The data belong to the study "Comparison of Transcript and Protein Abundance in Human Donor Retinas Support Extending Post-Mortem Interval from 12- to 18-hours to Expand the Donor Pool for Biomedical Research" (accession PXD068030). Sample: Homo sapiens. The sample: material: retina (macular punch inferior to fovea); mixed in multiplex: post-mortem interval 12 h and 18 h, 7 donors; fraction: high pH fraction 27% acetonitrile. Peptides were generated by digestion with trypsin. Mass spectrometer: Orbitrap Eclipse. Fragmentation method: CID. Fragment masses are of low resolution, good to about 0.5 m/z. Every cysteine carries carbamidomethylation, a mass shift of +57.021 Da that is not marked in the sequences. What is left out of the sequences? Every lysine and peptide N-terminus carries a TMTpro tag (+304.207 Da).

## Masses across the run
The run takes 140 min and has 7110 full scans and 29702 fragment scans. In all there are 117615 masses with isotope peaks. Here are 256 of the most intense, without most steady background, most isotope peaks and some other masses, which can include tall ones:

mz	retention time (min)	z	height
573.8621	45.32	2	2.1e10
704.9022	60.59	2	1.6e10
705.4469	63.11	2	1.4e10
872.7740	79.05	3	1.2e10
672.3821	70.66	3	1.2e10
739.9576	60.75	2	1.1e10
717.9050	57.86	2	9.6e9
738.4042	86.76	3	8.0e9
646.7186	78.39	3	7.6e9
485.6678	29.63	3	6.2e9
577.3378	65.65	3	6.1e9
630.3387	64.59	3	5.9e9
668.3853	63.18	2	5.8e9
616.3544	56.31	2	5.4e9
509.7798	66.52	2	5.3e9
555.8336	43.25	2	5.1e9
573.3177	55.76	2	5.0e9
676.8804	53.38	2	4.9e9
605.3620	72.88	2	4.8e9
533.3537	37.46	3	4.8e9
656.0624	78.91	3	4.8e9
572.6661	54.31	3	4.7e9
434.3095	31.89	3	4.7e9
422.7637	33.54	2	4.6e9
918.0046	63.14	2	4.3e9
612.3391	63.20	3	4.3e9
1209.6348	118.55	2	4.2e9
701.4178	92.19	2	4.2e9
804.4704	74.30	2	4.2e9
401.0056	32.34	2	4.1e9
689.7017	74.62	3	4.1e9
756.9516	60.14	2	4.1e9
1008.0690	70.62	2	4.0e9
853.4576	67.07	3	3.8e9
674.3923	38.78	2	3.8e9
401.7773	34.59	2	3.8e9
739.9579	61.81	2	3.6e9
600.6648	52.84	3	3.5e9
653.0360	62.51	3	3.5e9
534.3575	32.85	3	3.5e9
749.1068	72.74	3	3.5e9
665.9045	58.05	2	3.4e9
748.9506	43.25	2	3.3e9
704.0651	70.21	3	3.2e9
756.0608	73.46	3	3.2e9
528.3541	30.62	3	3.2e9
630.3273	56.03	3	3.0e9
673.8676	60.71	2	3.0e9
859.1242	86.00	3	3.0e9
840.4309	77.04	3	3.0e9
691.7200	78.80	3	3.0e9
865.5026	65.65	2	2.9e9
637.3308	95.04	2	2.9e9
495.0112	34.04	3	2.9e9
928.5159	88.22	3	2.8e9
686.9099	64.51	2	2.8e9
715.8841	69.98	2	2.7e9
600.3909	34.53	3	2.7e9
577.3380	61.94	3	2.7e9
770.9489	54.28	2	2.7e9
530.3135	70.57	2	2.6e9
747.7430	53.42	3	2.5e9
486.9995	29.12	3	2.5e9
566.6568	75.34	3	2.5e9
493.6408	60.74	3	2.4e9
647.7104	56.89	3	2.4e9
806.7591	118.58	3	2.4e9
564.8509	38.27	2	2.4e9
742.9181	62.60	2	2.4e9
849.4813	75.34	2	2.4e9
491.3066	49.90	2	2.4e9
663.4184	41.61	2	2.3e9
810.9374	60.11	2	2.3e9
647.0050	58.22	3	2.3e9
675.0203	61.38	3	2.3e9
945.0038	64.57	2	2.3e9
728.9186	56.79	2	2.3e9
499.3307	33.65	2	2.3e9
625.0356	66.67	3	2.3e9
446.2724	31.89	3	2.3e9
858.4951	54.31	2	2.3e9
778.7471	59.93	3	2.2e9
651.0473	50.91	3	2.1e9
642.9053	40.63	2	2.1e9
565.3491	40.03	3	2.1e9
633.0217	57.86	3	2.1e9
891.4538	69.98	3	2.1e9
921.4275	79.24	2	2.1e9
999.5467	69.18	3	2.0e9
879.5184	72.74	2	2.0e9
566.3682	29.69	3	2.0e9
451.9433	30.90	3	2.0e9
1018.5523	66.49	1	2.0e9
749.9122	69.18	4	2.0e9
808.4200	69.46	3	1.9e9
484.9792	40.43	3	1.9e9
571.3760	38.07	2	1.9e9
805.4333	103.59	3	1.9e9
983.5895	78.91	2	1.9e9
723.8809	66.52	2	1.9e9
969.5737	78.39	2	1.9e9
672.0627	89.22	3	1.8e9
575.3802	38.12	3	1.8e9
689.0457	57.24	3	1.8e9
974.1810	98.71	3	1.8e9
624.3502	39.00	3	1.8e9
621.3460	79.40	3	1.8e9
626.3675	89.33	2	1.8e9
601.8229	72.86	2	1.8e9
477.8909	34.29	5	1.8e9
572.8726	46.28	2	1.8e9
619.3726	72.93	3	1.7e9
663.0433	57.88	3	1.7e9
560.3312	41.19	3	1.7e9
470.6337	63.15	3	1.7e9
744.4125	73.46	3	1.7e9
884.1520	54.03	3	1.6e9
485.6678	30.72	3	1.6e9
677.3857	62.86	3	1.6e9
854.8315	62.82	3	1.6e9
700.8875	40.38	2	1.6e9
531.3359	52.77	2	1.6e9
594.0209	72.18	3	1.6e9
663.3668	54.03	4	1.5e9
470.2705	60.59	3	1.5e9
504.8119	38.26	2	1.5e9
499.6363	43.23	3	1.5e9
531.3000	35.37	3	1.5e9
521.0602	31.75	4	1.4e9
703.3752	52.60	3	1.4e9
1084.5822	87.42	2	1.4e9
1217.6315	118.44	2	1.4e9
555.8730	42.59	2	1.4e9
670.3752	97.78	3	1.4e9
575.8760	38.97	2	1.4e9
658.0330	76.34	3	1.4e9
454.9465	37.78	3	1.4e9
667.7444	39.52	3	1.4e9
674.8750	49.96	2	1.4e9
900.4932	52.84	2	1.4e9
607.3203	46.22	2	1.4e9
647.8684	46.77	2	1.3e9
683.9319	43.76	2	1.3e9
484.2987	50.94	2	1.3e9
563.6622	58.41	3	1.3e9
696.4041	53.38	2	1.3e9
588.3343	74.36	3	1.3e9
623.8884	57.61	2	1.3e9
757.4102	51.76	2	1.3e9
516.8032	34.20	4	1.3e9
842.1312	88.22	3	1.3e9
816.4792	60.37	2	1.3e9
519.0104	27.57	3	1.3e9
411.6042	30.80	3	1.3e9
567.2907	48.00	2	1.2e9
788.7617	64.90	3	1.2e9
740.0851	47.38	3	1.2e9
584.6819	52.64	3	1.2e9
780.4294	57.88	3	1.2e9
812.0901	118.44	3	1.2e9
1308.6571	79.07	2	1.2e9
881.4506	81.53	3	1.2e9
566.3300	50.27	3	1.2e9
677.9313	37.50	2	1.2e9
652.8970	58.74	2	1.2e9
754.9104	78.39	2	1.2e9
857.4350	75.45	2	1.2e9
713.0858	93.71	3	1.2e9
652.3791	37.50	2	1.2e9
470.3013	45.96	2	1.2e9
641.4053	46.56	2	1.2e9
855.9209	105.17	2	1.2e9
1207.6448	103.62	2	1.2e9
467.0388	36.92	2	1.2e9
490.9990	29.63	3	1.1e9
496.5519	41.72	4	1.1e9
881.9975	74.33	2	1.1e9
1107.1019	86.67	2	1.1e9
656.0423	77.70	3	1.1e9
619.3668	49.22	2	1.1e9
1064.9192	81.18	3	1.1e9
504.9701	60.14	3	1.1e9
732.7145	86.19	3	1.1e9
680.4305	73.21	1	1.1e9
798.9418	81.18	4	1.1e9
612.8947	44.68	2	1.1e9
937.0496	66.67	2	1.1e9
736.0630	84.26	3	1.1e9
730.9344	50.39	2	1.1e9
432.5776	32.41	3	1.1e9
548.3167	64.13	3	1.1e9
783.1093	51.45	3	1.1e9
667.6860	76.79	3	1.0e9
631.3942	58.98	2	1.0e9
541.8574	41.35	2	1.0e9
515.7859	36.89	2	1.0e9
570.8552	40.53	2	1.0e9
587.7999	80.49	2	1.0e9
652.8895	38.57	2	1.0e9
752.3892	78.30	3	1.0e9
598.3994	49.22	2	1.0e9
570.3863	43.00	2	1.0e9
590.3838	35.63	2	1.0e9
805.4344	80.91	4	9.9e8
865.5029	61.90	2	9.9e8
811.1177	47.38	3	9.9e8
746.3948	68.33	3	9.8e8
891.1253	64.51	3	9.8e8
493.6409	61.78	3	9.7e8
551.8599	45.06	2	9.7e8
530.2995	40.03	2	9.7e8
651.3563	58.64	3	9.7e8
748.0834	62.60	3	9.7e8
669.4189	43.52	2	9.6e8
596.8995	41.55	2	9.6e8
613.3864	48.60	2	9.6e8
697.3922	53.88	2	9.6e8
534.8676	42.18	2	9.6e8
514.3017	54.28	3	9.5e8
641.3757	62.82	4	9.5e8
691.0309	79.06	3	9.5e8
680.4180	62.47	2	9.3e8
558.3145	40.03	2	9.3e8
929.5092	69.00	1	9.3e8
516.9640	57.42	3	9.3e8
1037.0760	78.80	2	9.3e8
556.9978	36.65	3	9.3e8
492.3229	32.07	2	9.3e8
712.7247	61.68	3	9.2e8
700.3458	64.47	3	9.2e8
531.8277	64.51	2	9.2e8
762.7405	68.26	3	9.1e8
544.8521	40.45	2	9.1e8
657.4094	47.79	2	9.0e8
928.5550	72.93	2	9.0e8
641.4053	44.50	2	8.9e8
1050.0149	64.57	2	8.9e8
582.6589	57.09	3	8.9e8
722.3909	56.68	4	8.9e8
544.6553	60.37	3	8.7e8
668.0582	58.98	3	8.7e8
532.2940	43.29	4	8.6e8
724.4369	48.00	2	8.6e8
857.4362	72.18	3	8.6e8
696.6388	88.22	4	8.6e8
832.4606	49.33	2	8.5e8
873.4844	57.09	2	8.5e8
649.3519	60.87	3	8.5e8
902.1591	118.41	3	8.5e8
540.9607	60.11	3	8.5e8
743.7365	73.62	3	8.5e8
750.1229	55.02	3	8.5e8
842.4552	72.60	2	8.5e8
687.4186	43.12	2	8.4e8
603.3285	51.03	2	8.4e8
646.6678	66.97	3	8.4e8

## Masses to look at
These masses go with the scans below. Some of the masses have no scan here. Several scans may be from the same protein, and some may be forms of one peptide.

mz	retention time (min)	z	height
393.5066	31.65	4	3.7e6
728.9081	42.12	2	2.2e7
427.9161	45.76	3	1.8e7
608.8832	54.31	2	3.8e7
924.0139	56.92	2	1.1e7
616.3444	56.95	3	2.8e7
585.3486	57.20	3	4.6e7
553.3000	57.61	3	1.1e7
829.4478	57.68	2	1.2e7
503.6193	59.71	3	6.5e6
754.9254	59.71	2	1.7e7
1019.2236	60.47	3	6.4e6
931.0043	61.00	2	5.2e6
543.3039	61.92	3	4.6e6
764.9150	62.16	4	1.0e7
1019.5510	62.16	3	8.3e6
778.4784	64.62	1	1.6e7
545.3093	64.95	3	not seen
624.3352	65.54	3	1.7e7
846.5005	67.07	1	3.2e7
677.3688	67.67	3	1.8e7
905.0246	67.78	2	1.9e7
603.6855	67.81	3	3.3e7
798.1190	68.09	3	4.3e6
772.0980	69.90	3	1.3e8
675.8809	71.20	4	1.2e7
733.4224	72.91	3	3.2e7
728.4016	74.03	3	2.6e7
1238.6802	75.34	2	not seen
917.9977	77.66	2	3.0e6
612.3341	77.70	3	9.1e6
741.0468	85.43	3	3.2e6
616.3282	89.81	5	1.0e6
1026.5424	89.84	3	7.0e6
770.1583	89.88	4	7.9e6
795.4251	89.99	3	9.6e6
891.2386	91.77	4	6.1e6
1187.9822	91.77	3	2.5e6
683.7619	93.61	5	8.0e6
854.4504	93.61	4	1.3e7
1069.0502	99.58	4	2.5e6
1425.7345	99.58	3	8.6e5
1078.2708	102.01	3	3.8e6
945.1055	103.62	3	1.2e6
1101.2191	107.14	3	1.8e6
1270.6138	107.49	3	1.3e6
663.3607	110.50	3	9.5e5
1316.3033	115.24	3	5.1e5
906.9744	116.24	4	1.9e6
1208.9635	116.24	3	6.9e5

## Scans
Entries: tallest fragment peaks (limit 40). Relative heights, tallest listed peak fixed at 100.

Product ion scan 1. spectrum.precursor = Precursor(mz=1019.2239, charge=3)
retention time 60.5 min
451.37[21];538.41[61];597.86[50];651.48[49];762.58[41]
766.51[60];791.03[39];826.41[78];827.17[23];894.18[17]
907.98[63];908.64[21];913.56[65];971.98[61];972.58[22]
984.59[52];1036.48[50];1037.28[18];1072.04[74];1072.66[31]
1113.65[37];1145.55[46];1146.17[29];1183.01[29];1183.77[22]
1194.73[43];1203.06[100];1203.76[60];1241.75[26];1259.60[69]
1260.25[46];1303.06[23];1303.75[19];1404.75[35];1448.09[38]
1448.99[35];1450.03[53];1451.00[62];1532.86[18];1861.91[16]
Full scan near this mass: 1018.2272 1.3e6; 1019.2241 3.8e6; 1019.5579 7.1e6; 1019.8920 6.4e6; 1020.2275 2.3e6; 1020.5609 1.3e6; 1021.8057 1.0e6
Best match: KQTIDNSQGAYQEAFDISK
Estimated confidence: 99%
Fragment ions: b16^2+ 1203.06; b10^2+ 826.41; b14^2+ 1072.04; b17^2+ 1259.60; y5 913.56; b11^2+ 907.98; y2 538.41; b12^2+ 971.98; y4 766.51; y6 984.59; b13^2+ 1036.48; b5^2+ 597.86; y3 651.48; b15^2+ 1145.55; b5 1194.73; b8^2+ 762.58; b9^2+ 791.03; y7 1113.65; y9 1404.75; y8 1241.75; b18^2+ 1303.06; y1 451.37; y11 1532.86; y14 1861.91

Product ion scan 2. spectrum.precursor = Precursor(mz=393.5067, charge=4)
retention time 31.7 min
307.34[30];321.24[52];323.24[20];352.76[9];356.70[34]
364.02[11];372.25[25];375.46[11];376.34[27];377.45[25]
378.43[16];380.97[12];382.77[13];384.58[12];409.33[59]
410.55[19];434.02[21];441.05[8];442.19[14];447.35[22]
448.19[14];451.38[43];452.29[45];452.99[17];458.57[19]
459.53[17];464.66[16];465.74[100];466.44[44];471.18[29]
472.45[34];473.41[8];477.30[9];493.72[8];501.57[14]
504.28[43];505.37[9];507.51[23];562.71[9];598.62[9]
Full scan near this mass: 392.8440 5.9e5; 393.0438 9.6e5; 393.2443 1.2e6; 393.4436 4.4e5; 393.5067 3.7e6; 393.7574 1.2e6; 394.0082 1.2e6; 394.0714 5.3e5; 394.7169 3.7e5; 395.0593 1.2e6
Best match: AAGHLLKPR
Estimated confidence: 99%
Fragment ions: y5^2+ 465.74; y4^2+ 409.33; b4^2+ 321.24; b3 504.28; y6^3+ 356.70; b1 376.34; b2 447.35; y8^2+ 598.62; b3 iso1 505.37

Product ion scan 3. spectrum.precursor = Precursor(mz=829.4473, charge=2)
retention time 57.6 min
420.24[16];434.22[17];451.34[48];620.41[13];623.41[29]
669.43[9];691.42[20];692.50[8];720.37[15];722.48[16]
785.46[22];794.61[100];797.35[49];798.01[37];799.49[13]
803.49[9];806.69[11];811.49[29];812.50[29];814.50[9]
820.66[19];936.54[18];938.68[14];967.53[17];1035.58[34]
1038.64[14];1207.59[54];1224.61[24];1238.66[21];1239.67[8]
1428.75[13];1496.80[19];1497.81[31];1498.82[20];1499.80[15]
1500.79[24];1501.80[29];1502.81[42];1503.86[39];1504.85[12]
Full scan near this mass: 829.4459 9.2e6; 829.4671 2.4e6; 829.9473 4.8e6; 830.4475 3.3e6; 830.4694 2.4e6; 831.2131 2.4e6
Best match: EWAMNVGDK
Estimated confidence: 99%
Fragment ions: b8 1207.59; y1 451.34; b6 1035.58; y3 623.41; y8 1224.61; b3 691.42; prec-H2O^2+ 820.66; b5 936.54; y6 967.53; b1 434.22; y4 722.48; y7 1038.64; b2 620.41; b3 iso1 692.50

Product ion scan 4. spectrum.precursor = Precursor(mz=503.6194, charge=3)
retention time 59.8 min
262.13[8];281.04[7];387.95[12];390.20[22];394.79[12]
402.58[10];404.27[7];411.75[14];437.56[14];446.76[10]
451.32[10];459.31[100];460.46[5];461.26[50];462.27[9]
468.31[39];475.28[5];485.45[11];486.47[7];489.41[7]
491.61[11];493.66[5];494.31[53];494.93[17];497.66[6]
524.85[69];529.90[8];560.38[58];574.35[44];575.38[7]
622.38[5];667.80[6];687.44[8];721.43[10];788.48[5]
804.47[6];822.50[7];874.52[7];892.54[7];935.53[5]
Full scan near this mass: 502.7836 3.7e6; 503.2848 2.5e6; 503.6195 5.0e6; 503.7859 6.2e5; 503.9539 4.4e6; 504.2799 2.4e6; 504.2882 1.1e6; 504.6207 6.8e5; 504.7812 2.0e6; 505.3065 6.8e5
Best match: GEMVTILAQSR
Estimated confidence: 99%
Fragment ions: b6-H2O^2+ 459.31; b7^2+ 524.85; b8^2+ 560.38; y4 461.26; y5 or y10^2+ 574.35; b6^2+ 468.31; y3 390.20; b5^2+ 411.75; y7^2+ 394.79; b4 721.43; y4 iso1 462.27; y2 262.13; y6 687.44; b5 822.50; b10^2+ 667.80; prec-H2O^3+ 497.66; b5-H2O 804.47; b6 935.53; b3 622.38; y7 788.48

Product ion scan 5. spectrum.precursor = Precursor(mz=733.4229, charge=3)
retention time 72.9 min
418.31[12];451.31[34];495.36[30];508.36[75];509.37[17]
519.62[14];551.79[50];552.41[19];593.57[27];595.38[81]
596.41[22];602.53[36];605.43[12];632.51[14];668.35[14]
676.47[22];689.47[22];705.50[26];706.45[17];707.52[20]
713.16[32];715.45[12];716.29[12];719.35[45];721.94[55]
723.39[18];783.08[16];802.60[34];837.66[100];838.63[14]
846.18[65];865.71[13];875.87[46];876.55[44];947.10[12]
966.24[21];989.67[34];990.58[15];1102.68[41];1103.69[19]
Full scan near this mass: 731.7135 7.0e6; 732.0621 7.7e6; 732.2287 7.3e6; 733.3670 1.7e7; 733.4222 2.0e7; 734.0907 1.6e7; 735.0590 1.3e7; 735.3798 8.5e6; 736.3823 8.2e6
Best match: IDTIEIITDR(cit)QSGK
Estimated confidence: 90%
Fragment ions: y3 595.38; y2 508.36; b12^2+ 846.18; b7^2+ 551.79; b5 876.55; b7 1102.68; b8^2+ 602.53; b11^2+ 802.60; b6 989.67; y1 451.31; b8-H2O^2+ 593.57; y4-H2O 705.50; y3 iso1 596.41; b7 iso1 1103.69; y4 723.39; y2 iso1 509.37; y11^2+ 783.08; b6 iso1 990.58; b13-H2O^2+ 865.71; y8^2+ 605.43; b1 418.31

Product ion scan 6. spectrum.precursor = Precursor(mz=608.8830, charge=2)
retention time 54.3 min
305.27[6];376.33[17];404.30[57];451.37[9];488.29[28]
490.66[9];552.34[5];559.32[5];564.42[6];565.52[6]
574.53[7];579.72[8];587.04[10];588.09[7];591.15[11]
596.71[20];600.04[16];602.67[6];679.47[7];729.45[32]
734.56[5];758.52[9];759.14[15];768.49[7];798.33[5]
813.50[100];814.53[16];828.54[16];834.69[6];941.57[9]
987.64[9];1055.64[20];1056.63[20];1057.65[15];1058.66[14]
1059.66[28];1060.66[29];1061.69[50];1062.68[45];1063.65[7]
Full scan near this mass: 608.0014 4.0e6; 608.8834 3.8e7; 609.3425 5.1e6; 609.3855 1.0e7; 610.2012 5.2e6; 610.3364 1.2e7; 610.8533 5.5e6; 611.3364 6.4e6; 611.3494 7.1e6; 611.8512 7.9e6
Best match: VPVEVLTR
Estimated confidence: 95%
Fragment ions: y7 813.50; b1 404.30; b4 729.45; y4 488.29; a1 376.33; y7 iso1 814.53; b5 828.54; prec-H2O^2+ 600.04; b6 941.57

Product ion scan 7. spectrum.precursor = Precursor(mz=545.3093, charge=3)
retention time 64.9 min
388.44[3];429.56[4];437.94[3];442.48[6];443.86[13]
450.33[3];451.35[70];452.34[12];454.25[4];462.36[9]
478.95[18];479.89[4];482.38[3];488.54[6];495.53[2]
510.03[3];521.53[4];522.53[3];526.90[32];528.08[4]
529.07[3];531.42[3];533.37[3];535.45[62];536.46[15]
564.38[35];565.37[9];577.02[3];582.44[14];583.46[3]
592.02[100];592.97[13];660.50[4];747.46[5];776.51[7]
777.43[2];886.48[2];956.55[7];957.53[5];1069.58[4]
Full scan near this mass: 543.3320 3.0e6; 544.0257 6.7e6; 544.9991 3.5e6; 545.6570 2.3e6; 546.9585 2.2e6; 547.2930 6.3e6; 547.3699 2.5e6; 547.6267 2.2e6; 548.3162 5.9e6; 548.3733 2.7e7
Best match: ADTLAFEMK
Estimated confidence: 90%
Fragment ions: b8^2+ or b3 592.02; y1 451.35; a3 or y2-H2O 564.38; b7^2+ 526.90; y2 582.44; y1 iso1 452.34; b6^2+ 462.36; b5 776.51; b5 iso1 777.43

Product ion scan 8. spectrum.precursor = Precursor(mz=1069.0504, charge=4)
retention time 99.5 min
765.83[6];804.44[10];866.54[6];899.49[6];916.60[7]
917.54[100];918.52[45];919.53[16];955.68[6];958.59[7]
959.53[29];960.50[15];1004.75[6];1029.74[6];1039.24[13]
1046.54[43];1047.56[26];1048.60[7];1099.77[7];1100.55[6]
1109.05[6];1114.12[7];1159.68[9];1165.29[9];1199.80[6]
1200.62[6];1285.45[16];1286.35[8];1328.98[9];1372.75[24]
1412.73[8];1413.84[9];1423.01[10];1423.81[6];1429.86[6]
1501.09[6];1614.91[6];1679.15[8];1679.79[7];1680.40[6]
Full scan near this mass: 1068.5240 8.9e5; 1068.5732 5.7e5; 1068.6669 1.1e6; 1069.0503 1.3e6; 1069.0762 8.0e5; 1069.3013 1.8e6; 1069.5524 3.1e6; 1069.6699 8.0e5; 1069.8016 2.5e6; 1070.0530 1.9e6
Best match: EEQLIPQMGVTSSGLNQVLSQQANQEISPLDSMIQR
Estimated confidence: 90%
Fragment ions: b5 917.54; b5 iso1 918.52; y9 1046.54; y8 959.53; y9 iso1 1047.56; y23^2+ 1285.45; y8 iso1 960.50; y26^2+ 1423.01; b4 804.44; y24^2+ 1328.98; y10 1159.68; b19^2+ 1165.29; y26-H2O^2+ 1413.84; b10-NH3 1412.73; b18-H2O^2+ 1099.77; y18^2+ 1029.74; b5-H2O 899.49; b20-H2O^2+ 1199.80; b10 1429.86

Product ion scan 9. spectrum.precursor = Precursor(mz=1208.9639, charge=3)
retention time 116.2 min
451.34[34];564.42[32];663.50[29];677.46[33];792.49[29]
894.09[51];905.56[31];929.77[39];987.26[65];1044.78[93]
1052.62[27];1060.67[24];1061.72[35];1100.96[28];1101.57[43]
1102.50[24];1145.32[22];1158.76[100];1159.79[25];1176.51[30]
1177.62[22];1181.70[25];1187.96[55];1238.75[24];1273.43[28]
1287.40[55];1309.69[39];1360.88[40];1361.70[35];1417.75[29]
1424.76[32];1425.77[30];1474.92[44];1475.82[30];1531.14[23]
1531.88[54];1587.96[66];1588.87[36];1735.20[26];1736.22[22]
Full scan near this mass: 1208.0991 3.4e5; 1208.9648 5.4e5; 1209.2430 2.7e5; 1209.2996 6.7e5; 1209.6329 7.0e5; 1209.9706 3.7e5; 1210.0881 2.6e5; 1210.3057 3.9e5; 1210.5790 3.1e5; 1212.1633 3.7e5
Best match: LEEASLLHQFQADADDIDAWM(ox)LDILK
Estimated confidence: 99%
Fragment ions: b18^2+ 1158.76; b16^2+ 1044.78; b25^2+ 1587.96; b15^2+ 987.26; b20^2+ 1287.40; b13^2+ 894.09; b23^2+ 1474.92; b21^2+ 1360.88; y8 1309.69; b14^2+ 929.77; y1 451.34; y3 677.46; y2 564.42; y9 1424.76; y5 905.56; y9 iso1 1425.77; y4 792.49; b9^2+ 663.50; b17^2+ 1100.96; y6 1052.62; y7 1238.75; b7 1060.67; b24^2+ 1531.14

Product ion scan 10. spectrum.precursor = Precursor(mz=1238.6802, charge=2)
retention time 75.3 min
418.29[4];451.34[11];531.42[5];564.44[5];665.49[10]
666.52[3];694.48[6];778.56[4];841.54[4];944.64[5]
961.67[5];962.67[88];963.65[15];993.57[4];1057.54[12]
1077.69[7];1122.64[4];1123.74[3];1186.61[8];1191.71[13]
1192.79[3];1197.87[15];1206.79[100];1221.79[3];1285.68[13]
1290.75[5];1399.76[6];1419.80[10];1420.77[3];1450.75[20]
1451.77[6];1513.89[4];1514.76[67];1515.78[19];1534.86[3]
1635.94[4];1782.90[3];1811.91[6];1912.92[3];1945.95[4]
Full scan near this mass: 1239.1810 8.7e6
Best match: ILYM(ox)TDEVNDPSLTIK
Estimated confidence: 99%
Fragment ions: y6 962.67; b10 1514.76; b10 iso1 1515.78; y6 iso1 963.65; y8 1191.71; b8 1285.68; b6 1057.54; y1 451.34; y3 665.49; y10 1419.80; b7 1186.61; y7 1077.69; b9 1399.76; b3 694.48; b13 1811.91; y6-H2O 944.64; y2 564.44; y9 1290.75; b2 531.42; y12 1635.94; b1 418.29; y4 778.56; y14 1945.95; b4 841.54; y11 1534.86; y13 1782.90; b14 1912.92; y10 iso1 1420.77; y8 iso1 1192.79

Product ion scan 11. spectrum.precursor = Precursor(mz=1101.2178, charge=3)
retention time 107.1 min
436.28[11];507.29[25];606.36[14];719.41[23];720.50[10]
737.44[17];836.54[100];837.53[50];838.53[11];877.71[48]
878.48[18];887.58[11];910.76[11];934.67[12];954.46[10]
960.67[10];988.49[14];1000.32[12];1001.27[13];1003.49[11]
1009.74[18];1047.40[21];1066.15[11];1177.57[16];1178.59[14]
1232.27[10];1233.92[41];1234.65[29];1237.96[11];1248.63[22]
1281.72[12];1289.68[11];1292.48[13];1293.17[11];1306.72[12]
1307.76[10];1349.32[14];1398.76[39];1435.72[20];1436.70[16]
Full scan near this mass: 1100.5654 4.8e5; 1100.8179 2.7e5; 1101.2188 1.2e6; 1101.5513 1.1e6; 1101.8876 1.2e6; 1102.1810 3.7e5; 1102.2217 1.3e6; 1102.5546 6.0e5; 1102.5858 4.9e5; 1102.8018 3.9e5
Best match: ITAFVPNDGCLNFIEEN(deam)DEVLVAGFGR
Estimated confidence: 75%
Other contenders: something else (25%)
Fragment ions: b5 836.54; b5 iso1 837.53; b13^2+ 877.71; y22^2+ 1233.92; y5 507.29; y7 719.41; y13 1435.72; b4 737.44; y13 iso1 1436.70; y11 1177.57; y11 iso1 1178.59; y6 606.36; b20^2+ 1292.48; y12 1306.72; y4 436.28; y12-NH3 1289.68; y7 iso1 720.50; y12 iso1 1307.76

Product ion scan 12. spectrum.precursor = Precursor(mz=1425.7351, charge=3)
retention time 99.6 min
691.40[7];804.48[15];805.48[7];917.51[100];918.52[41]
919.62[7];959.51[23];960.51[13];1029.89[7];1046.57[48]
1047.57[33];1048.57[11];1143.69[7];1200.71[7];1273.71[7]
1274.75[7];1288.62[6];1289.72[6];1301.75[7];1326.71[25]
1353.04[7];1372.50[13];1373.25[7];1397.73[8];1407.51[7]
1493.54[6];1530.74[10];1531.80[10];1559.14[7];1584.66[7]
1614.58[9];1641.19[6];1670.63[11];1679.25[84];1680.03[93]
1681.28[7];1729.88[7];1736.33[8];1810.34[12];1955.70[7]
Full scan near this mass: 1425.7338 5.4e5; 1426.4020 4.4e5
Best match: EEQLIPQMGVTSSGLNQVLSQQANQEISPLDSMIQR at M+2
Estimated confidence: 80%
Other contenders: something else (20%)
Fragment ions: b5 917.51; y31^2+ 1679.25; y9 1046.57; b5 iso1 918.52; y9 iso1 1047.57; y8 959.51; b4 804.48; y8 iso1 960.51; y25^2+ or b23^2+ 1372.50; y31-NH3^2+ 1670.63; y13 1530.74; y13 iso1 1531.80; b27^2+ 1614.58; b8 1273.71; b4 iso1 805.48; y15 1729.88; b3 691.40; b8 iso1 1274.75; y11 1288.62; y11 iso1 1289.72; b25^2+ 1493.54

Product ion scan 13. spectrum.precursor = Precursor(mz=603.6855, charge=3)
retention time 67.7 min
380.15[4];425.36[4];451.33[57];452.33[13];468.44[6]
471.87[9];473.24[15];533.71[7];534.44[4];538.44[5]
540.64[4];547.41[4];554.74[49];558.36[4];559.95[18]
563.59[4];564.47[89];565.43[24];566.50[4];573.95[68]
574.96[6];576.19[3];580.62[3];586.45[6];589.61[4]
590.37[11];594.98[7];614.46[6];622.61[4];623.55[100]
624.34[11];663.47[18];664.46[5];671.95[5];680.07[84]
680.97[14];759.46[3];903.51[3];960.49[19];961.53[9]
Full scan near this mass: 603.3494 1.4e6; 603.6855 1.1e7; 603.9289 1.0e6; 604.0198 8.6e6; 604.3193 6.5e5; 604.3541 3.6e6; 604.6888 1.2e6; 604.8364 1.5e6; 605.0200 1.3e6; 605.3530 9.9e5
Best match: GPVDETGWVIK
Estimated confidence: 99%
Fragment ions: b9^2+ 623.55; y2 564.47; b10^2+ 680.07; b8^2+ 573.95; y1 451.33; y2 iso1 565.43; b7 960.49; y7-H2O^2+ 559.95; y3 663.47; b7-H2O^2+ 471.87; b7 iso1 961.53; y3 iso1 664.46; y2-NH3 547.41; b3 558.36; y4^2+ 425.36; b6 903.51

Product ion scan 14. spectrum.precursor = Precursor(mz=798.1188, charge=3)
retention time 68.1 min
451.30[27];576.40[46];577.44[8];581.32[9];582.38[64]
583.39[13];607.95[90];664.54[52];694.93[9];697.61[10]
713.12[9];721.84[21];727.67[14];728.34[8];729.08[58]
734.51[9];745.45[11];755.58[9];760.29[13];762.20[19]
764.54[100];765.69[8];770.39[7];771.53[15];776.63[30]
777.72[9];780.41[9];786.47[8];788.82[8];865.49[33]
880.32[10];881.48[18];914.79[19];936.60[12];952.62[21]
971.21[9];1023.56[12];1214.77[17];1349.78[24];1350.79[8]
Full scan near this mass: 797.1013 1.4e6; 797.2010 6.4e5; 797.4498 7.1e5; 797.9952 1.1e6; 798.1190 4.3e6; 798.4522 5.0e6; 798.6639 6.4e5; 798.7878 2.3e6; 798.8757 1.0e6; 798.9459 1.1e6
Best match: ATVPLQSNVIEAAPDMK
Estimated confidence: 99%
Fragment ions: b12^2+ 764.54; b9^2+ 607.95; y2 582.38; b11^2+ 729.08; b10^2+ 664.54; b3 576.40; y5 865.49; y1 451.30; b9 1214.77; y2 iso1 583.39; y6 936.60; b12-H2O^2+ 755.58; b5 786.47; b3 iso1 577.44

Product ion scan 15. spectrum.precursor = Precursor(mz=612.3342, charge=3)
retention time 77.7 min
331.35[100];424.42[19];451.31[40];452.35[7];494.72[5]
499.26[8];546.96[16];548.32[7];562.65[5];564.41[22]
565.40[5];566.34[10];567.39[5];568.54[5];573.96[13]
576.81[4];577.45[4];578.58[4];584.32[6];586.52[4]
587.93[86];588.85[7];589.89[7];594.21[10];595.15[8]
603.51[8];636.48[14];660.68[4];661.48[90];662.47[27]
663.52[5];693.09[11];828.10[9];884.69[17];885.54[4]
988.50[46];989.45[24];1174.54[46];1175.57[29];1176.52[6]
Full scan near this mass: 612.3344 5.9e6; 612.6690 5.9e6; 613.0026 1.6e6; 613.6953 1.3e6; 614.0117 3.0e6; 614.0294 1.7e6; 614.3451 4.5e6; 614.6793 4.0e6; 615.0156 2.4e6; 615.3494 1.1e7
Best match: EFYDEWPIK
Estimated confidence: 98%
Fragment ions: y3^2+ 331.35; y3 661.48; b6^2+ 587.93; b5 988.50; b6 1174.54; y1 451.31; b6 iso1 1175.57; y3 iso1 662.47; b5 iso1 989.45; y2 564.41; y4^2+ 424.42; b7^2+ 636.48; b8^2+ 693.09; y1 iso1 452.35; y2 iso1 565.40; b5^2+ 494.72

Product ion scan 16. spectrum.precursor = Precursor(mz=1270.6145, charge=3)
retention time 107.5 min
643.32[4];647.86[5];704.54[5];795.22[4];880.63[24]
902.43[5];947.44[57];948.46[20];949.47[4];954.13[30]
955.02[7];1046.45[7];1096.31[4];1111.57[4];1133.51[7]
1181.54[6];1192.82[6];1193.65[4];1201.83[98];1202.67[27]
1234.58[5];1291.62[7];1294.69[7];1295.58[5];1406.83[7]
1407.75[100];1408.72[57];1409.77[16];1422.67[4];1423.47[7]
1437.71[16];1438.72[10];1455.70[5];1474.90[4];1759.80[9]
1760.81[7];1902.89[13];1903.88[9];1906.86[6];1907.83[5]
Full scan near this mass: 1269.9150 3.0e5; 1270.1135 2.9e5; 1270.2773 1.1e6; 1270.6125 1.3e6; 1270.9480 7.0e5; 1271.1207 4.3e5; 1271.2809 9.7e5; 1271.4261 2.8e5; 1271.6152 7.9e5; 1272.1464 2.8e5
Best match: MSPWDMELIPNNAVFPEELGTSVPLTDGECR at M+1
Estimated confidence: 90%
Fragment ions: b9 1407.75; y22^2+ 1201.83; b9 iso1 1408.72; y8 947.44; y17^2+ 954.13; y16^2+ 880.63; y8 iso1 948.46; b14 1902.89; b14 iso1 1903.88; y16 1759.80; b8 1294.69; y9 1046.45; y16 iso1 1760.81; y10 1133.51; y12 1291.62; b7 1181.54; y17 1906.86; b8^2+ 647.86; b8 iso1 1295.58; y17 iso1 1907.83; y11 1234.58; b13^2+ 902.43; y20^2+ 1096.31; b23-H2O^2+ 1422.67

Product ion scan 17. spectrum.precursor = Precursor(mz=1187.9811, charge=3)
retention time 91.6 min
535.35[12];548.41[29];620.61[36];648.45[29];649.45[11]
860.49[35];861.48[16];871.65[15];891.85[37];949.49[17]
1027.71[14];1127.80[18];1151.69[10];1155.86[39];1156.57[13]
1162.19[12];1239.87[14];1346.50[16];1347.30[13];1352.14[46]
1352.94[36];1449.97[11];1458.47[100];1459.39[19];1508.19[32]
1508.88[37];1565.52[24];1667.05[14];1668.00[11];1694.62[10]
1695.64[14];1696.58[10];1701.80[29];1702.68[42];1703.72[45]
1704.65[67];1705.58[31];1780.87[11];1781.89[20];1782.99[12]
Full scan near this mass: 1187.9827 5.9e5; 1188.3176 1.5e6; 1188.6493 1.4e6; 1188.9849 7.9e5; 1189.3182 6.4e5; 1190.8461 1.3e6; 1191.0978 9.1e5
Best match: ETLPDSGFSANIEDINEADLVRPLLPK
Estimated confidence: 90%
Fragment ions: y22^2+ 1352.14; y13^2+ 891.85; y8^2+ 620.61; b5 860.49; b25^2+ 1508.19; b3 648.45; y2 548.41; y14^2+ 949.49; b22^2+ 1346.50; b5 iso1 861.48; y5 871.65; y8 1239.87; y6 1027.71; b19^2+ 1162.19; b2 535.35; b3 iso1 649.45; b14 1780.87; b8 1151.69

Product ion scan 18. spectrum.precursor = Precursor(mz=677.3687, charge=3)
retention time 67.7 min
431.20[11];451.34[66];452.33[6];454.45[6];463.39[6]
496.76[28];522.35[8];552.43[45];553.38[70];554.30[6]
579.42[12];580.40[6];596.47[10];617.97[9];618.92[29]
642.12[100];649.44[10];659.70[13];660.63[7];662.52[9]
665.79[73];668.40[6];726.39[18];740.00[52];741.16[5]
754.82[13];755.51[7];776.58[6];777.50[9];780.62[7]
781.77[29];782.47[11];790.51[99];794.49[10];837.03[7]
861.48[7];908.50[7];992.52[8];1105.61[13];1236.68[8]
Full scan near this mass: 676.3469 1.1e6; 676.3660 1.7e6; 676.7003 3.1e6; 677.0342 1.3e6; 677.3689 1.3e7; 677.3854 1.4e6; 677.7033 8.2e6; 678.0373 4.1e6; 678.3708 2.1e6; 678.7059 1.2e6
Best match: DIAQEMLMNQTK
Estimated confidence: 99%
Fragment ions: b11^2+ 790.51; b7^2+ 553.38; y1 451.34; b10^2+ 740.00; y2 552.43; b8^2+ 618.92; b6^2+ 496.76; b7 1105.61; y4 794.49; y3-H2O 662.52; y4-NH3 777.50; b6 992.52; b8 1236.68; b5 861.48; y5-NH3 908.50; y4-H2O 776.58; y1 iso1 452.33; y5^2+ 463.39

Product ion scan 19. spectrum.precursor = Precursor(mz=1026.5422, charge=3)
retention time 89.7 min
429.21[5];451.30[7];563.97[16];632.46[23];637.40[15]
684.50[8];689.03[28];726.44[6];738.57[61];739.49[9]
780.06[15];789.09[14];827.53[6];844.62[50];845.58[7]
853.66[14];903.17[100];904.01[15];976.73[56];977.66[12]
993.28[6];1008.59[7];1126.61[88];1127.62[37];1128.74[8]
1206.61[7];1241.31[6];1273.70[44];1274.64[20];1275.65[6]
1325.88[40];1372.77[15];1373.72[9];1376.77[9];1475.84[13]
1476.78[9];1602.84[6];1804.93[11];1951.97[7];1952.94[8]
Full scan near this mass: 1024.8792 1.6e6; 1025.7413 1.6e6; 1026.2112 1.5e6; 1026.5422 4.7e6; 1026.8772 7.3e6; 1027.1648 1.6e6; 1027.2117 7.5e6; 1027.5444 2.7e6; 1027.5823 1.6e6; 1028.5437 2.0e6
Best match: LTAGEACAQGLVTEVFPDSTFQK
Estimated confidence: 90%
Fragment ions: b15^2+ 903.17; y7 1126.61; b12^2+ 738.57; b16^2+ 976.73; b14-H2O^2+ 844.62; y8 1273.70; y7 iso1 1127.62; b11^2+ 689.03; b10^2+ 632.46; y8 iso1 1274.64; y7^2+ 563.97; y8^2+ 637.40; b13-H2O^2+ 780.06; y9 1372.77; b13^2+ 789.09; b14^2+ 853.66; b12 1475.84; b15 1804.93; y9 iso1 1373.72; b12 iso1 1476.78; b11 1376.77; b16 iso1 1952.94; y1 451.30; b16 1951.97; b9 1206.61; b21-H2O^2+ 1241.31; y3 726.44; y11 1602.84; y4 827.53

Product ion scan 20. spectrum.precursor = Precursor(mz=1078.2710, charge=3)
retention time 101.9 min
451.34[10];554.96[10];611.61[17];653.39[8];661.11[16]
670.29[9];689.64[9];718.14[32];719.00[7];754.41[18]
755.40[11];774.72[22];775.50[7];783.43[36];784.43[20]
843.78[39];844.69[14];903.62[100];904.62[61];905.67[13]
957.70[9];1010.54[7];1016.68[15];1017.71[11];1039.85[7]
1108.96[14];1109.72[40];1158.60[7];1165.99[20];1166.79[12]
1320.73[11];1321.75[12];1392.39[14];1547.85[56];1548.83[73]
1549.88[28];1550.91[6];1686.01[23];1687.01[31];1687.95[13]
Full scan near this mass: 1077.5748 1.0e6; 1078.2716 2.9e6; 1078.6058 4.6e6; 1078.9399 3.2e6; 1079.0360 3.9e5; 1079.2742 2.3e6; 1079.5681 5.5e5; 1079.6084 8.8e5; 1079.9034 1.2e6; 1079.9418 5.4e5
Best match: NAYTPQEIVGGIPDSEQLLPELLK
Estimated confidence: 90%
Fragment ions: y5 903.62; y5 iso1 904.62; b12 1547.85; y12^2+ 843.78; b11^2+ 718.14; y12 1686.01; b12^2+ 774.72; b19^2+ 1165.99; b4 754.41; b8^2+ 611.61; b9^2+ 661.11; y6 1016.68; b18^2+ 1108.96; b9 1320.73; b4 iso1 755.40; y6 iso1 1017.71; y1 451.34; b7^2+ 554.96; b10^2+ 689.64; b3 653.39

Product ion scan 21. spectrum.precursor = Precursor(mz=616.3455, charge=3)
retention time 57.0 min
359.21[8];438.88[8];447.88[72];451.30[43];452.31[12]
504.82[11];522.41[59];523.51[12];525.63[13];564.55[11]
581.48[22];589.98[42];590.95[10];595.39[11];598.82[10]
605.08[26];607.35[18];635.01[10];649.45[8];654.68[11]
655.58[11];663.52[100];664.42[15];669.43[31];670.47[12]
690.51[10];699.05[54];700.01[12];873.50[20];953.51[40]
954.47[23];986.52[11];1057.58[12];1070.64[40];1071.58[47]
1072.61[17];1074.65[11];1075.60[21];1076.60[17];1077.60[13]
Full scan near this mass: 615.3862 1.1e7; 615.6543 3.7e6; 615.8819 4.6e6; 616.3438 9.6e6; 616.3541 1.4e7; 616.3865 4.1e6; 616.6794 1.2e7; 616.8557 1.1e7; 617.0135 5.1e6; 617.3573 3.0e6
Best match: YLEENPQFAK
Estimated confidence: 99%
Fragment ions: b8^2+ 663.52; y5^2+ 447.88; y2 522.41; b9^2+ 699.05; y1 451.30; b7^2+ 589.98; b5 953.51; y3 669.43; b5 iso1 954.47; b2 581.48; y2 iso1 523.51; y1 iso1 452.31; y3 iso1 670.47; y6^2+ 504.82; y9^2+ 690.51; y5-H2O^2+ 438.88

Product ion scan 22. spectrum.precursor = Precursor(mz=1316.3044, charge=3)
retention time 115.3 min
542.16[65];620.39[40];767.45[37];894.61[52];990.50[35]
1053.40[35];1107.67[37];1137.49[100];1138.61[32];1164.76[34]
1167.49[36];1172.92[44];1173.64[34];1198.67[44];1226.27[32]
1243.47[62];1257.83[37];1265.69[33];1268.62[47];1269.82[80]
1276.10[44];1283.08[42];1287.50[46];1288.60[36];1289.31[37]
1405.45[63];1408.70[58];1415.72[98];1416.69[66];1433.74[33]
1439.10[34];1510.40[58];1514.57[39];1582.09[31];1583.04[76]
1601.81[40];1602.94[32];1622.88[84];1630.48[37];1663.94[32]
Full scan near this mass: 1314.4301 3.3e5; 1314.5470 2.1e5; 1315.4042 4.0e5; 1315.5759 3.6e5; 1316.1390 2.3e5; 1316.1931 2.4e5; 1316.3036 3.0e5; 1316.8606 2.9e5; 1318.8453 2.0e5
Best match: SLDPSDAFN(deam)GVDCNSLSFLSVFTDGDLGDSGK at M+1
Estimated confidence: 50%
Other contenders: SLDPSDAFNGVDCNSLSFLSVFTDGDLGDSGK at M+2 (30%); SLDPSDAFNGVDCN(deam)SLSFLSVFTDGDLGDSGK at M+1 (5%)
A deamidated peptide is hard to tell from a heavier isotope of the unmodified one.
Fragment ions for the first candidate: b8 1137.49; y11 1415.72; y21^2+ 1269.82; y11 iso1 1416.69; y24^2+ 1405.45; b11 1408.70; y10 1268.62; b19^2+ 1172.92; b3 620.39; y13 1601.81; y26^2+ 1514.57; b18-H2O^2+ 1107.67; y5 767.45; y9 1167.49; b7 990.50; y29^2+ 1663.94; y13 iso1 1602.94; b8 iso1 1138.61

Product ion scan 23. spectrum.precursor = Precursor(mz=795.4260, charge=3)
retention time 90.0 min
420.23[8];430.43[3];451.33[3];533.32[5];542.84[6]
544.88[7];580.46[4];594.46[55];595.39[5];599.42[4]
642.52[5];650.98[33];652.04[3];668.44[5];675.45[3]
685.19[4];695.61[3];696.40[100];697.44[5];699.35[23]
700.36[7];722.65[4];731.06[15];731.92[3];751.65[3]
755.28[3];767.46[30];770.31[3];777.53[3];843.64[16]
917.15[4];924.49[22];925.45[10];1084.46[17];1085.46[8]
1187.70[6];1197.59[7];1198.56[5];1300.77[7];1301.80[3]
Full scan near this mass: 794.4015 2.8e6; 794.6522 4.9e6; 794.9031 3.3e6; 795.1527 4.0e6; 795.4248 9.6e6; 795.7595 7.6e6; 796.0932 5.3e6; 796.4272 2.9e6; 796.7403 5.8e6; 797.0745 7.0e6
Best match: GTVLLADNVICPGAPDFLAH
Estimated confidence: 90%
Fragment ions: b9^2+ 594.46; b10^2+ 650.98; y6 699.35; y9 924.49; y10 1084.46; b14^2+ 843.64; b11^2+ 731.06; y9 iso1 925.45; y10 iso1 1085.46; y11 1197.59; y6 iso1 700.36; b10 1300.77; y10^2+ 542.84; b9 1187.70; y11 iso1 1198.56; y11^2+ 599.42; b10 iso1 1301.80; b4 675.45; y7 770.31

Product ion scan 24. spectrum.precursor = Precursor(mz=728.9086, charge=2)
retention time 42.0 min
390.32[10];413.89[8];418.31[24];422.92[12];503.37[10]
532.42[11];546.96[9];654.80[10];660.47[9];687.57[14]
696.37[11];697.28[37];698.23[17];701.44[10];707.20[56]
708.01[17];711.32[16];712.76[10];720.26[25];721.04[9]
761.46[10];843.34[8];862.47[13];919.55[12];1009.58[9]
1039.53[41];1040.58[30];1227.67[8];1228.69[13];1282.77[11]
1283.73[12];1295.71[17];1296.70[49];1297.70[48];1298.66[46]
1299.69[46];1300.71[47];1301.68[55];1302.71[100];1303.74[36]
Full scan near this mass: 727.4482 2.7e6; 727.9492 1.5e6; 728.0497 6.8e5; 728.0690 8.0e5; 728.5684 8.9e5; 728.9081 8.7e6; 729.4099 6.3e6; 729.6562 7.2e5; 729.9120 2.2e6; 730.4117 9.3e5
Best match: LNQTTFTATR
Estimated confidence: 90%
Fragment ions: y9 1039.53; y9 iso1 1040.58; prec-H2O^2+ 720.26; b1 418.31; b5 862.47; y6 696.37; b9 1282.77; b2 532.42; a1 390.32; b4 761.46; b6 1009.58; b3 660.47

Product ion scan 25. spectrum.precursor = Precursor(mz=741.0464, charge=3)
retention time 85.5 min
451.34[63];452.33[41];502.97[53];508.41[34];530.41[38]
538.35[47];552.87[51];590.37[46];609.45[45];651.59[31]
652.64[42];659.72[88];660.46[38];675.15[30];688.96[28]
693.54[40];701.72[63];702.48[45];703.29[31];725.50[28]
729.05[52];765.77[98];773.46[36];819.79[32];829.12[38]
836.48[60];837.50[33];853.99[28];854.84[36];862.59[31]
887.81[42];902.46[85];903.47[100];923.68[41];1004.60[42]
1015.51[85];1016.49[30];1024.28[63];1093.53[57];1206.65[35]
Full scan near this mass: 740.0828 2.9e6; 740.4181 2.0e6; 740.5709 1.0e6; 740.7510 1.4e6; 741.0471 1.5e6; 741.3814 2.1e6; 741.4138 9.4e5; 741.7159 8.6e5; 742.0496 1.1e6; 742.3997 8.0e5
Best match: LGDMDLSGILEQDAFHR
Estimated confidence: 99%
Fragment ions: y8 1015.51; y7 902.46; b16^2+ 1024.28; b5 836.48; b8 1093.53; b3 590.37; y12^2+ 693.54; b10^2+ 660.46; y4 530.41; y6 773.46; b9 1206.65; y8^2+ 508.41; b5 iso1 837.50; y8 iso1 1016.49

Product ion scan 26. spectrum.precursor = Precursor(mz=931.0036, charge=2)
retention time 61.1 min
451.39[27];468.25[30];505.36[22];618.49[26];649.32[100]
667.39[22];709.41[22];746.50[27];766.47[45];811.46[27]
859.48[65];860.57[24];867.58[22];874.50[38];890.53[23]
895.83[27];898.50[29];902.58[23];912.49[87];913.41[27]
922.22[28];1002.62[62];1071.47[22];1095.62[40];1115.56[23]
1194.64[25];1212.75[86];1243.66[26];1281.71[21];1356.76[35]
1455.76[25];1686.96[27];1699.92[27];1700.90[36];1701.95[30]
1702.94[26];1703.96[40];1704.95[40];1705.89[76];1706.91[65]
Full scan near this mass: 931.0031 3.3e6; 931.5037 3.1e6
Best match: TVLQQQPIPMMDR
Estimated confidence: 99%
Fragment ions: y5 649.32; b8 1212.75; y7 859.48; b6 1002.62; b5 874.50; y11 1356.76; prec-H2O^2+ 922.22; b12 1686.96; b4 746.50; b3 618.49; y10 1243.66; y12 1455.76; y7 iso1 860.57; y9 1115.56; b2 505.36

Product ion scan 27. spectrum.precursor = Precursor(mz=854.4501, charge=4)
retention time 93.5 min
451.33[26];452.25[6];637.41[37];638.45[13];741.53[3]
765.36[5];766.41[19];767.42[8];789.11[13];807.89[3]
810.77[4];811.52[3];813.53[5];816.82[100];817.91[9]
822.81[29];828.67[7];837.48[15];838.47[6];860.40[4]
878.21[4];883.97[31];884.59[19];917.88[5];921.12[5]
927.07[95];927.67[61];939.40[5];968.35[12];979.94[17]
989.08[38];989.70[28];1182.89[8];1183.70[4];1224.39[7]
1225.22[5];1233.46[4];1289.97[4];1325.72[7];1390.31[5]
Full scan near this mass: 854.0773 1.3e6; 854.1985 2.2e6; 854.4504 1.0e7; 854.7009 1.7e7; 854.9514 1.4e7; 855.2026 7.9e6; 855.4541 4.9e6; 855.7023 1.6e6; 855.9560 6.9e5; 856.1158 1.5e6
Best match: VDTVNHLADELINSGHSDAATIAEWK
Estimated confidence: 90%
Fragment ions: b24^3+ 927.07; b25^3+ 989.08; y2 637.41; b23^3+ 883.97; b21^3+ 822.81; y1 451.33; y3 766.41; y4 837.48; b20^3+ 789.11; y2 iso1 638.45; y3 iso1 767.42; b20^2+ 1182.89; y4 iso1 838.47; y1 iso1 452.25; b21^2+ 1233.46; b22^2+ 1289.97

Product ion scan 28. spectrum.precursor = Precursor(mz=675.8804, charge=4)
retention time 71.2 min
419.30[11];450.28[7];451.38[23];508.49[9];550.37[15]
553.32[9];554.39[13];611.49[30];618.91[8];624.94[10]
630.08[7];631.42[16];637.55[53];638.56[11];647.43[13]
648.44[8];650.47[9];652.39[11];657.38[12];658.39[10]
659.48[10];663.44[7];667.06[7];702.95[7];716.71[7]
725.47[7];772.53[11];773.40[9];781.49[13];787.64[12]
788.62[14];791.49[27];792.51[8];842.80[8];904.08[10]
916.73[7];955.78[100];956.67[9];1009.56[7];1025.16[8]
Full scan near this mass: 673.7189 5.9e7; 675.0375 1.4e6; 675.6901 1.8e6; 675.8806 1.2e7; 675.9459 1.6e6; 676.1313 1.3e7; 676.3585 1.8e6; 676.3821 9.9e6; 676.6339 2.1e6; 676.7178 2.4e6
Best match: NMQIPEKLEDLEVIQHR
Estimated confidence: 99%
Fragment ions: y13^2+ 955.78; y13^3+ 637.55; b4 791.49; b2 550.37; y6 781.49; y5 652.39; b1 419.30; b10^2+ 904.08; y4 553.32; a3 650.47; y11^2+ or b16^3+ 842.80; b4 iso1 792.51; b12^2+ 1025.16; y8 1009.56; b7^2+ 725.47

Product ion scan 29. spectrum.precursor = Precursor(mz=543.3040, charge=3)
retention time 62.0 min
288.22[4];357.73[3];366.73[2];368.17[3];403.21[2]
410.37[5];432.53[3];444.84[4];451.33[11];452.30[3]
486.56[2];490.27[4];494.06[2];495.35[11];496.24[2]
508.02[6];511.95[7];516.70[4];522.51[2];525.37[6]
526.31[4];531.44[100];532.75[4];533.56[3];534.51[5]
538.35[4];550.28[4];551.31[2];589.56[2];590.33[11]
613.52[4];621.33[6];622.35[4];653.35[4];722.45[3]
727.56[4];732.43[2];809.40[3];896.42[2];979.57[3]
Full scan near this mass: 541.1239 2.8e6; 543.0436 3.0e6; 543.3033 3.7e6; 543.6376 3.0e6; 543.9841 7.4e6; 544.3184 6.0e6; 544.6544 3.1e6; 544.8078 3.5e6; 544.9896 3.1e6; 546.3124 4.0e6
Best match: AVGSISSTAFDIR
Estimated confidence: 90%
Fragment ions: b8-H2O^2+ 495.35; y5 621.33; b6^2+ 410.37; y2 288.22; b10^2+ 613.52; b12^2+ 727.56; y4 550.28; y6 722.45; y7 809.40; b5 732.43; y8 896.42; y3 403.21

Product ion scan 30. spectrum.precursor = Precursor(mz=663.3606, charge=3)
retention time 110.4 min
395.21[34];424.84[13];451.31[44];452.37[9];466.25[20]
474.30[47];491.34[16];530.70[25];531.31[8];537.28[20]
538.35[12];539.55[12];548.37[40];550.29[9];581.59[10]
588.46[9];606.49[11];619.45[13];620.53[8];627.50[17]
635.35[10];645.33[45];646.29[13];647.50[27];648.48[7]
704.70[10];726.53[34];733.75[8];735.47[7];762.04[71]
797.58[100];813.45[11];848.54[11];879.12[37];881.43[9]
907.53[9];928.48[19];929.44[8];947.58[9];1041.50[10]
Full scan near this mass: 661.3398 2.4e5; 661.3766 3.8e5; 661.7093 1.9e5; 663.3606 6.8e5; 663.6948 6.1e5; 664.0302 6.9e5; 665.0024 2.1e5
Best match: TLSELVLDFEAAYGR
Estimated confidence: 99%
Fragment ions: b12^2+ 797.58; b11^2+ 762.04; b6^2+ 474.30; b13^2+ 879.12; y3 395.21; b10^2+ 726.53; y4 466.25; y5 537.28; y8 928.48; y11^2+ 627.50; a2 491.34; b5^2+ 424.84; y7 813.45; b5 848.54; b3 606.49; y9 1041.50; b6 947.58; b8^2+ or b3-H2O 588.46; b14^2+ 907.53; y8 iso1 929.44; b7^2+ 531.31; b4 735.47

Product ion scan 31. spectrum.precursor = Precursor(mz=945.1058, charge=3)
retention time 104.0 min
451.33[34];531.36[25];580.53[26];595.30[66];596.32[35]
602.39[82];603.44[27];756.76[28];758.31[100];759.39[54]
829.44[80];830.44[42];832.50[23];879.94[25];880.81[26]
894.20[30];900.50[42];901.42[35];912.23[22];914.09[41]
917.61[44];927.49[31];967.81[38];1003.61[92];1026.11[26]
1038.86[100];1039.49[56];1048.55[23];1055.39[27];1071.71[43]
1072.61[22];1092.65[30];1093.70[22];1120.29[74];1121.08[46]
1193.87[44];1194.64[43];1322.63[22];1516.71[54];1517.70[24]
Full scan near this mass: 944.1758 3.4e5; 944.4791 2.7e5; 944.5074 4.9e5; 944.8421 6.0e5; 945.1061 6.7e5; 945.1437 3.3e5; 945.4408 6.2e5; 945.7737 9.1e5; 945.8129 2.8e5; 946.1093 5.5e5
Best match: LLAPDMFTESDDM(ox)FAAYFDSAR
Estimated confidence: 90%
Fragment ions: y6 758.31; b16^2+ 1038.86; b3 602.39; y7 829.44; b17^2+ 1120.29; y5 595.30; y6 iso1 759.39; b18^2+ or b8 1193.87; y8 900.50; y7 iso1 830.44; b14^2+ 967.81; b6-H2O 927.49; b13^2+ 894.20; b7 1092.65; y13^2+ 756.76; b3 iso1 603.44; b2 531.36; b9 1322.63; b7 iso1 1093.70

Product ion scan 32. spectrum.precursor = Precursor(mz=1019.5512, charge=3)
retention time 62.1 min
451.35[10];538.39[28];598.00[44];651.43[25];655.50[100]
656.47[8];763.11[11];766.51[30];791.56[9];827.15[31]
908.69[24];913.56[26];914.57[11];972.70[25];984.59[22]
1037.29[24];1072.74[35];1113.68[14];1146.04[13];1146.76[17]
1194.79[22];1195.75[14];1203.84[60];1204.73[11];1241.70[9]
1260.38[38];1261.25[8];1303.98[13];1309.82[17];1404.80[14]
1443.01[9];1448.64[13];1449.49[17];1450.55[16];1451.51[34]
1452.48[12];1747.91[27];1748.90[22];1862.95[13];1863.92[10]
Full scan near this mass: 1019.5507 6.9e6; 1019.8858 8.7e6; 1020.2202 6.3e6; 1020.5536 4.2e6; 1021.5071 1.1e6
Compared with scan 1, this peptide measures about 0.98 Da heavier. The peaks in common include scan 1's y2, y3, y4, y5, y6, y7, y8 and y9.
Best match: KQTIDN(deam)SQGAYQEAFDISK
Estimated confidence: 90%
Fragment ions: b6^2+ 655.50; b16^2+ 1203.84; b5^2+ 598.00; b17^2+ 1260.38; b14^2+ 1072.74; b10^2+ 827.15; y4 766.51; y2 538.39; y13 1747.91; y5 913.56; b12^2+ 972.70; y3 651.43; b11^2+ 908.69; b13^2+ or y16-H2O^2+ 1037.29; y6 984.59; b5 1194.79; y13 iso1 1748.90; b6 1309.82; y7 1113.68; b5 iso1 1195.75; y9 1404.80; b15^2+ 1146.04; b18^2+ 1303.98; y14 1862.95; b8^2+ 763.11; y5 iso1 914.57; y1 451.35; y14 iso1 1863.92; b9^2+ 791.56; y8 1241.70

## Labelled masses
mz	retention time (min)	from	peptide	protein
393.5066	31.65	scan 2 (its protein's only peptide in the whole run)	AAGHLLKPR	METTL26 (rests on one peptide)
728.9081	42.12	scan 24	LNQTTFTATR	MT-CO2
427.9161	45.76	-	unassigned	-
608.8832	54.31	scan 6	VPVEVLTR	PDE6C
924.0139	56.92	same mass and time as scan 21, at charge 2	YLEENPQFAK	PDE6C
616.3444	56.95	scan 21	YLEENPQFAK	PDE6C
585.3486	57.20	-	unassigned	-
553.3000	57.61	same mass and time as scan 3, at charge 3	EWAMNVGDK	COMT
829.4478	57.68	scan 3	EWAMNVGDK	COMT
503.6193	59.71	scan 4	GEMVTILAQSR	TJP2
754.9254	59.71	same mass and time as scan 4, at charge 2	GEMVTILAQSR	TJP2
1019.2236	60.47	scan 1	KQTIDNSQGAYQEAFDISK	YWHAQ
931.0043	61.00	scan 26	TVLQQQPIPMMDR	PDE6C
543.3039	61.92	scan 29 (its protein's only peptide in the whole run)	AVGSISSTAFDIR	CLUH (rests on one peptide)
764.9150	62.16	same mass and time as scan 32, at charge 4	KQTIDN(deam)SQGAYQEAFDISK	YWHAQ
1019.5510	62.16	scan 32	KQTIDN(deam)SQGAYQEAFDISK	YWHAQ
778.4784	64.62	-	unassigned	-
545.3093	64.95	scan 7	ADTLAFEMK	HOOK1
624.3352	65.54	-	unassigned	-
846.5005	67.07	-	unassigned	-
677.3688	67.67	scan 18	DIAQEMLMNQTK	PDE6C
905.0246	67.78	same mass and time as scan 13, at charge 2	GPVDETGWVIK	PDE6C
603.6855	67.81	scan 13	GPVDETGWVIK	PDE6C
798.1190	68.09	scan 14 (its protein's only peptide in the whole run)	ATVPLQSNVIEAAPDMK	DNAJC13 (rests on one peptide)
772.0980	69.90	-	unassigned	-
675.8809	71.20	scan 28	NMQIPEKLEDLEVIQHR	SPTBN1
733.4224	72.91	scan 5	IDTIEIITDR(cit)QSGK	HNRNPA2B1
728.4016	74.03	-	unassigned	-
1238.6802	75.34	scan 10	ILYM(ox)TDEVNDPSLTIK	MT-CO2
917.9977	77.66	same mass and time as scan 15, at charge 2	EFYDEWPIK	PDE6C
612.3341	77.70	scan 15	EFYDEWPIK	PDE6C
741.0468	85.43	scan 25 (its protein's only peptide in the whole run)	LGDMDLSGILEQDAFHR	RBL2 (rests on one peptide)
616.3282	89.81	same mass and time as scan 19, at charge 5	LTAGEACAQGLVTEVFPDSTFQK	ECI2
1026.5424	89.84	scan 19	LTAGEACAQGLVTEVFPDSTFQK	ECI2
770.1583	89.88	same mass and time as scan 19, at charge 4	LTAGEACAQGLVTEVFPDSTFQK	ECI2
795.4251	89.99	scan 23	GTVLLADNVICPGAPDFLAH	COMT
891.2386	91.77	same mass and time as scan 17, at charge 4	ETLPDSGFSANIEDINEADLVRPLLPK	SON
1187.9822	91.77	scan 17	ETLPDSGFSANIEDINEADLVRPLLPK	SON
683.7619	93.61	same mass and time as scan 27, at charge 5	VDTVNHLADELINSGHSDAATIAEWK	SPTBN1
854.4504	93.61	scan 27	VDTVNHLADELINSGHSDAATIAEWK	SPTBN1
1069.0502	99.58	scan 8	EEQLIPQMGVTSSGLNQVLSQQANQEISPLDSMIQR	PHIP
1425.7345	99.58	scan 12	EEQLIPQMGVTSSGLNQVLSQQANQEISPLDSMIQR at M+2 (uncertain)	PHIP, if the peptide is right
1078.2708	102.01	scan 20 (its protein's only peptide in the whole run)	NAYTPQEIVGGIPDSEQLLPELLK	GALNS (rests on one peptide)
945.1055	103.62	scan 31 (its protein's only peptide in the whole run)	LLAPDMFTESDDM(ox)FAAYFDSAR	PRP4K (rests on one peptide)
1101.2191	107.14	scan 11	ITAFVPNDGCLNFIEEN(deam)DEVLVAGFGR (uncertain)	RPS23, if the peptide is right
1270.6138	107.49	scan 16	MSPWDMELIPNNAVFPEELGTSVPLTDGECR at M+1	PHIP
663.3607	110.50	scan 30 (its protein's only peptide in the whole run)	TLSELVLDFEAAYGR	VASH1 (rests on one peptide)
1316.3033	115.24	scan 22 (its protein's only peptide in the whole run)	SLDPSDAFN(deam)GVDCNSLSFLSVFTDGDLGDSGK at M+1 (uncertain)	CLUH (rests on one peptide)
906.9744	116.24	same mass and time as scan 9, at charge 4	LEEASLLHQFQADADDIDAWM(ox)LDILK	SPTBN1
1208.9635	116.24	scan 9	LEEASLLHQFQADADDIDAWM(ox)LDILK	SPTBN1

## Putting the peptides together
- Scans 3 and 23: 2 peptides of Catechol O-methyltransferase (COMT, P21964). These scans cover residues 87-95 and 213-232 of its 271 residues.
- Scans 6, 13, 15, 18, 21 and 26: 6 peptides of Cone cGMP-specific 3',5'-cyclic phosphodiesterase subunit alpha' (PDE6C, P51160). These scans cover residues 12-21, 289-297, 375-385, 450-461, 540-547 and 754-766 of its 858 residues.
- Scans 8 and 16: 2 peptides of PH-interacting protein (PHIP, Q8WWQ0). These scans cover residues 614-649 and 1115-1145 of its 1821 residues. Scan 12 may belong here too.
- Scans 9, 27 and 28: 3 peptides of Spectrin beta chain, non-erythrocytic 1 (SPTBN1, Q01082). These scans cover residues 740-765, 874-890 and 1755-1780 of its 2364 residues.
- Scans 10 and 24: 2 peptides of Cytochrome c oxidase subunit 2 (MT-CO2, P00403). These scans cover residues 83-98 and 179-188 of its 227 residues.
- Scans 22 and 29: 2 peptides of Clustered mitochondria protein homolog (CLUH, O75153). These scans cover residues 141-172 and 704-716 of its 1309 residues.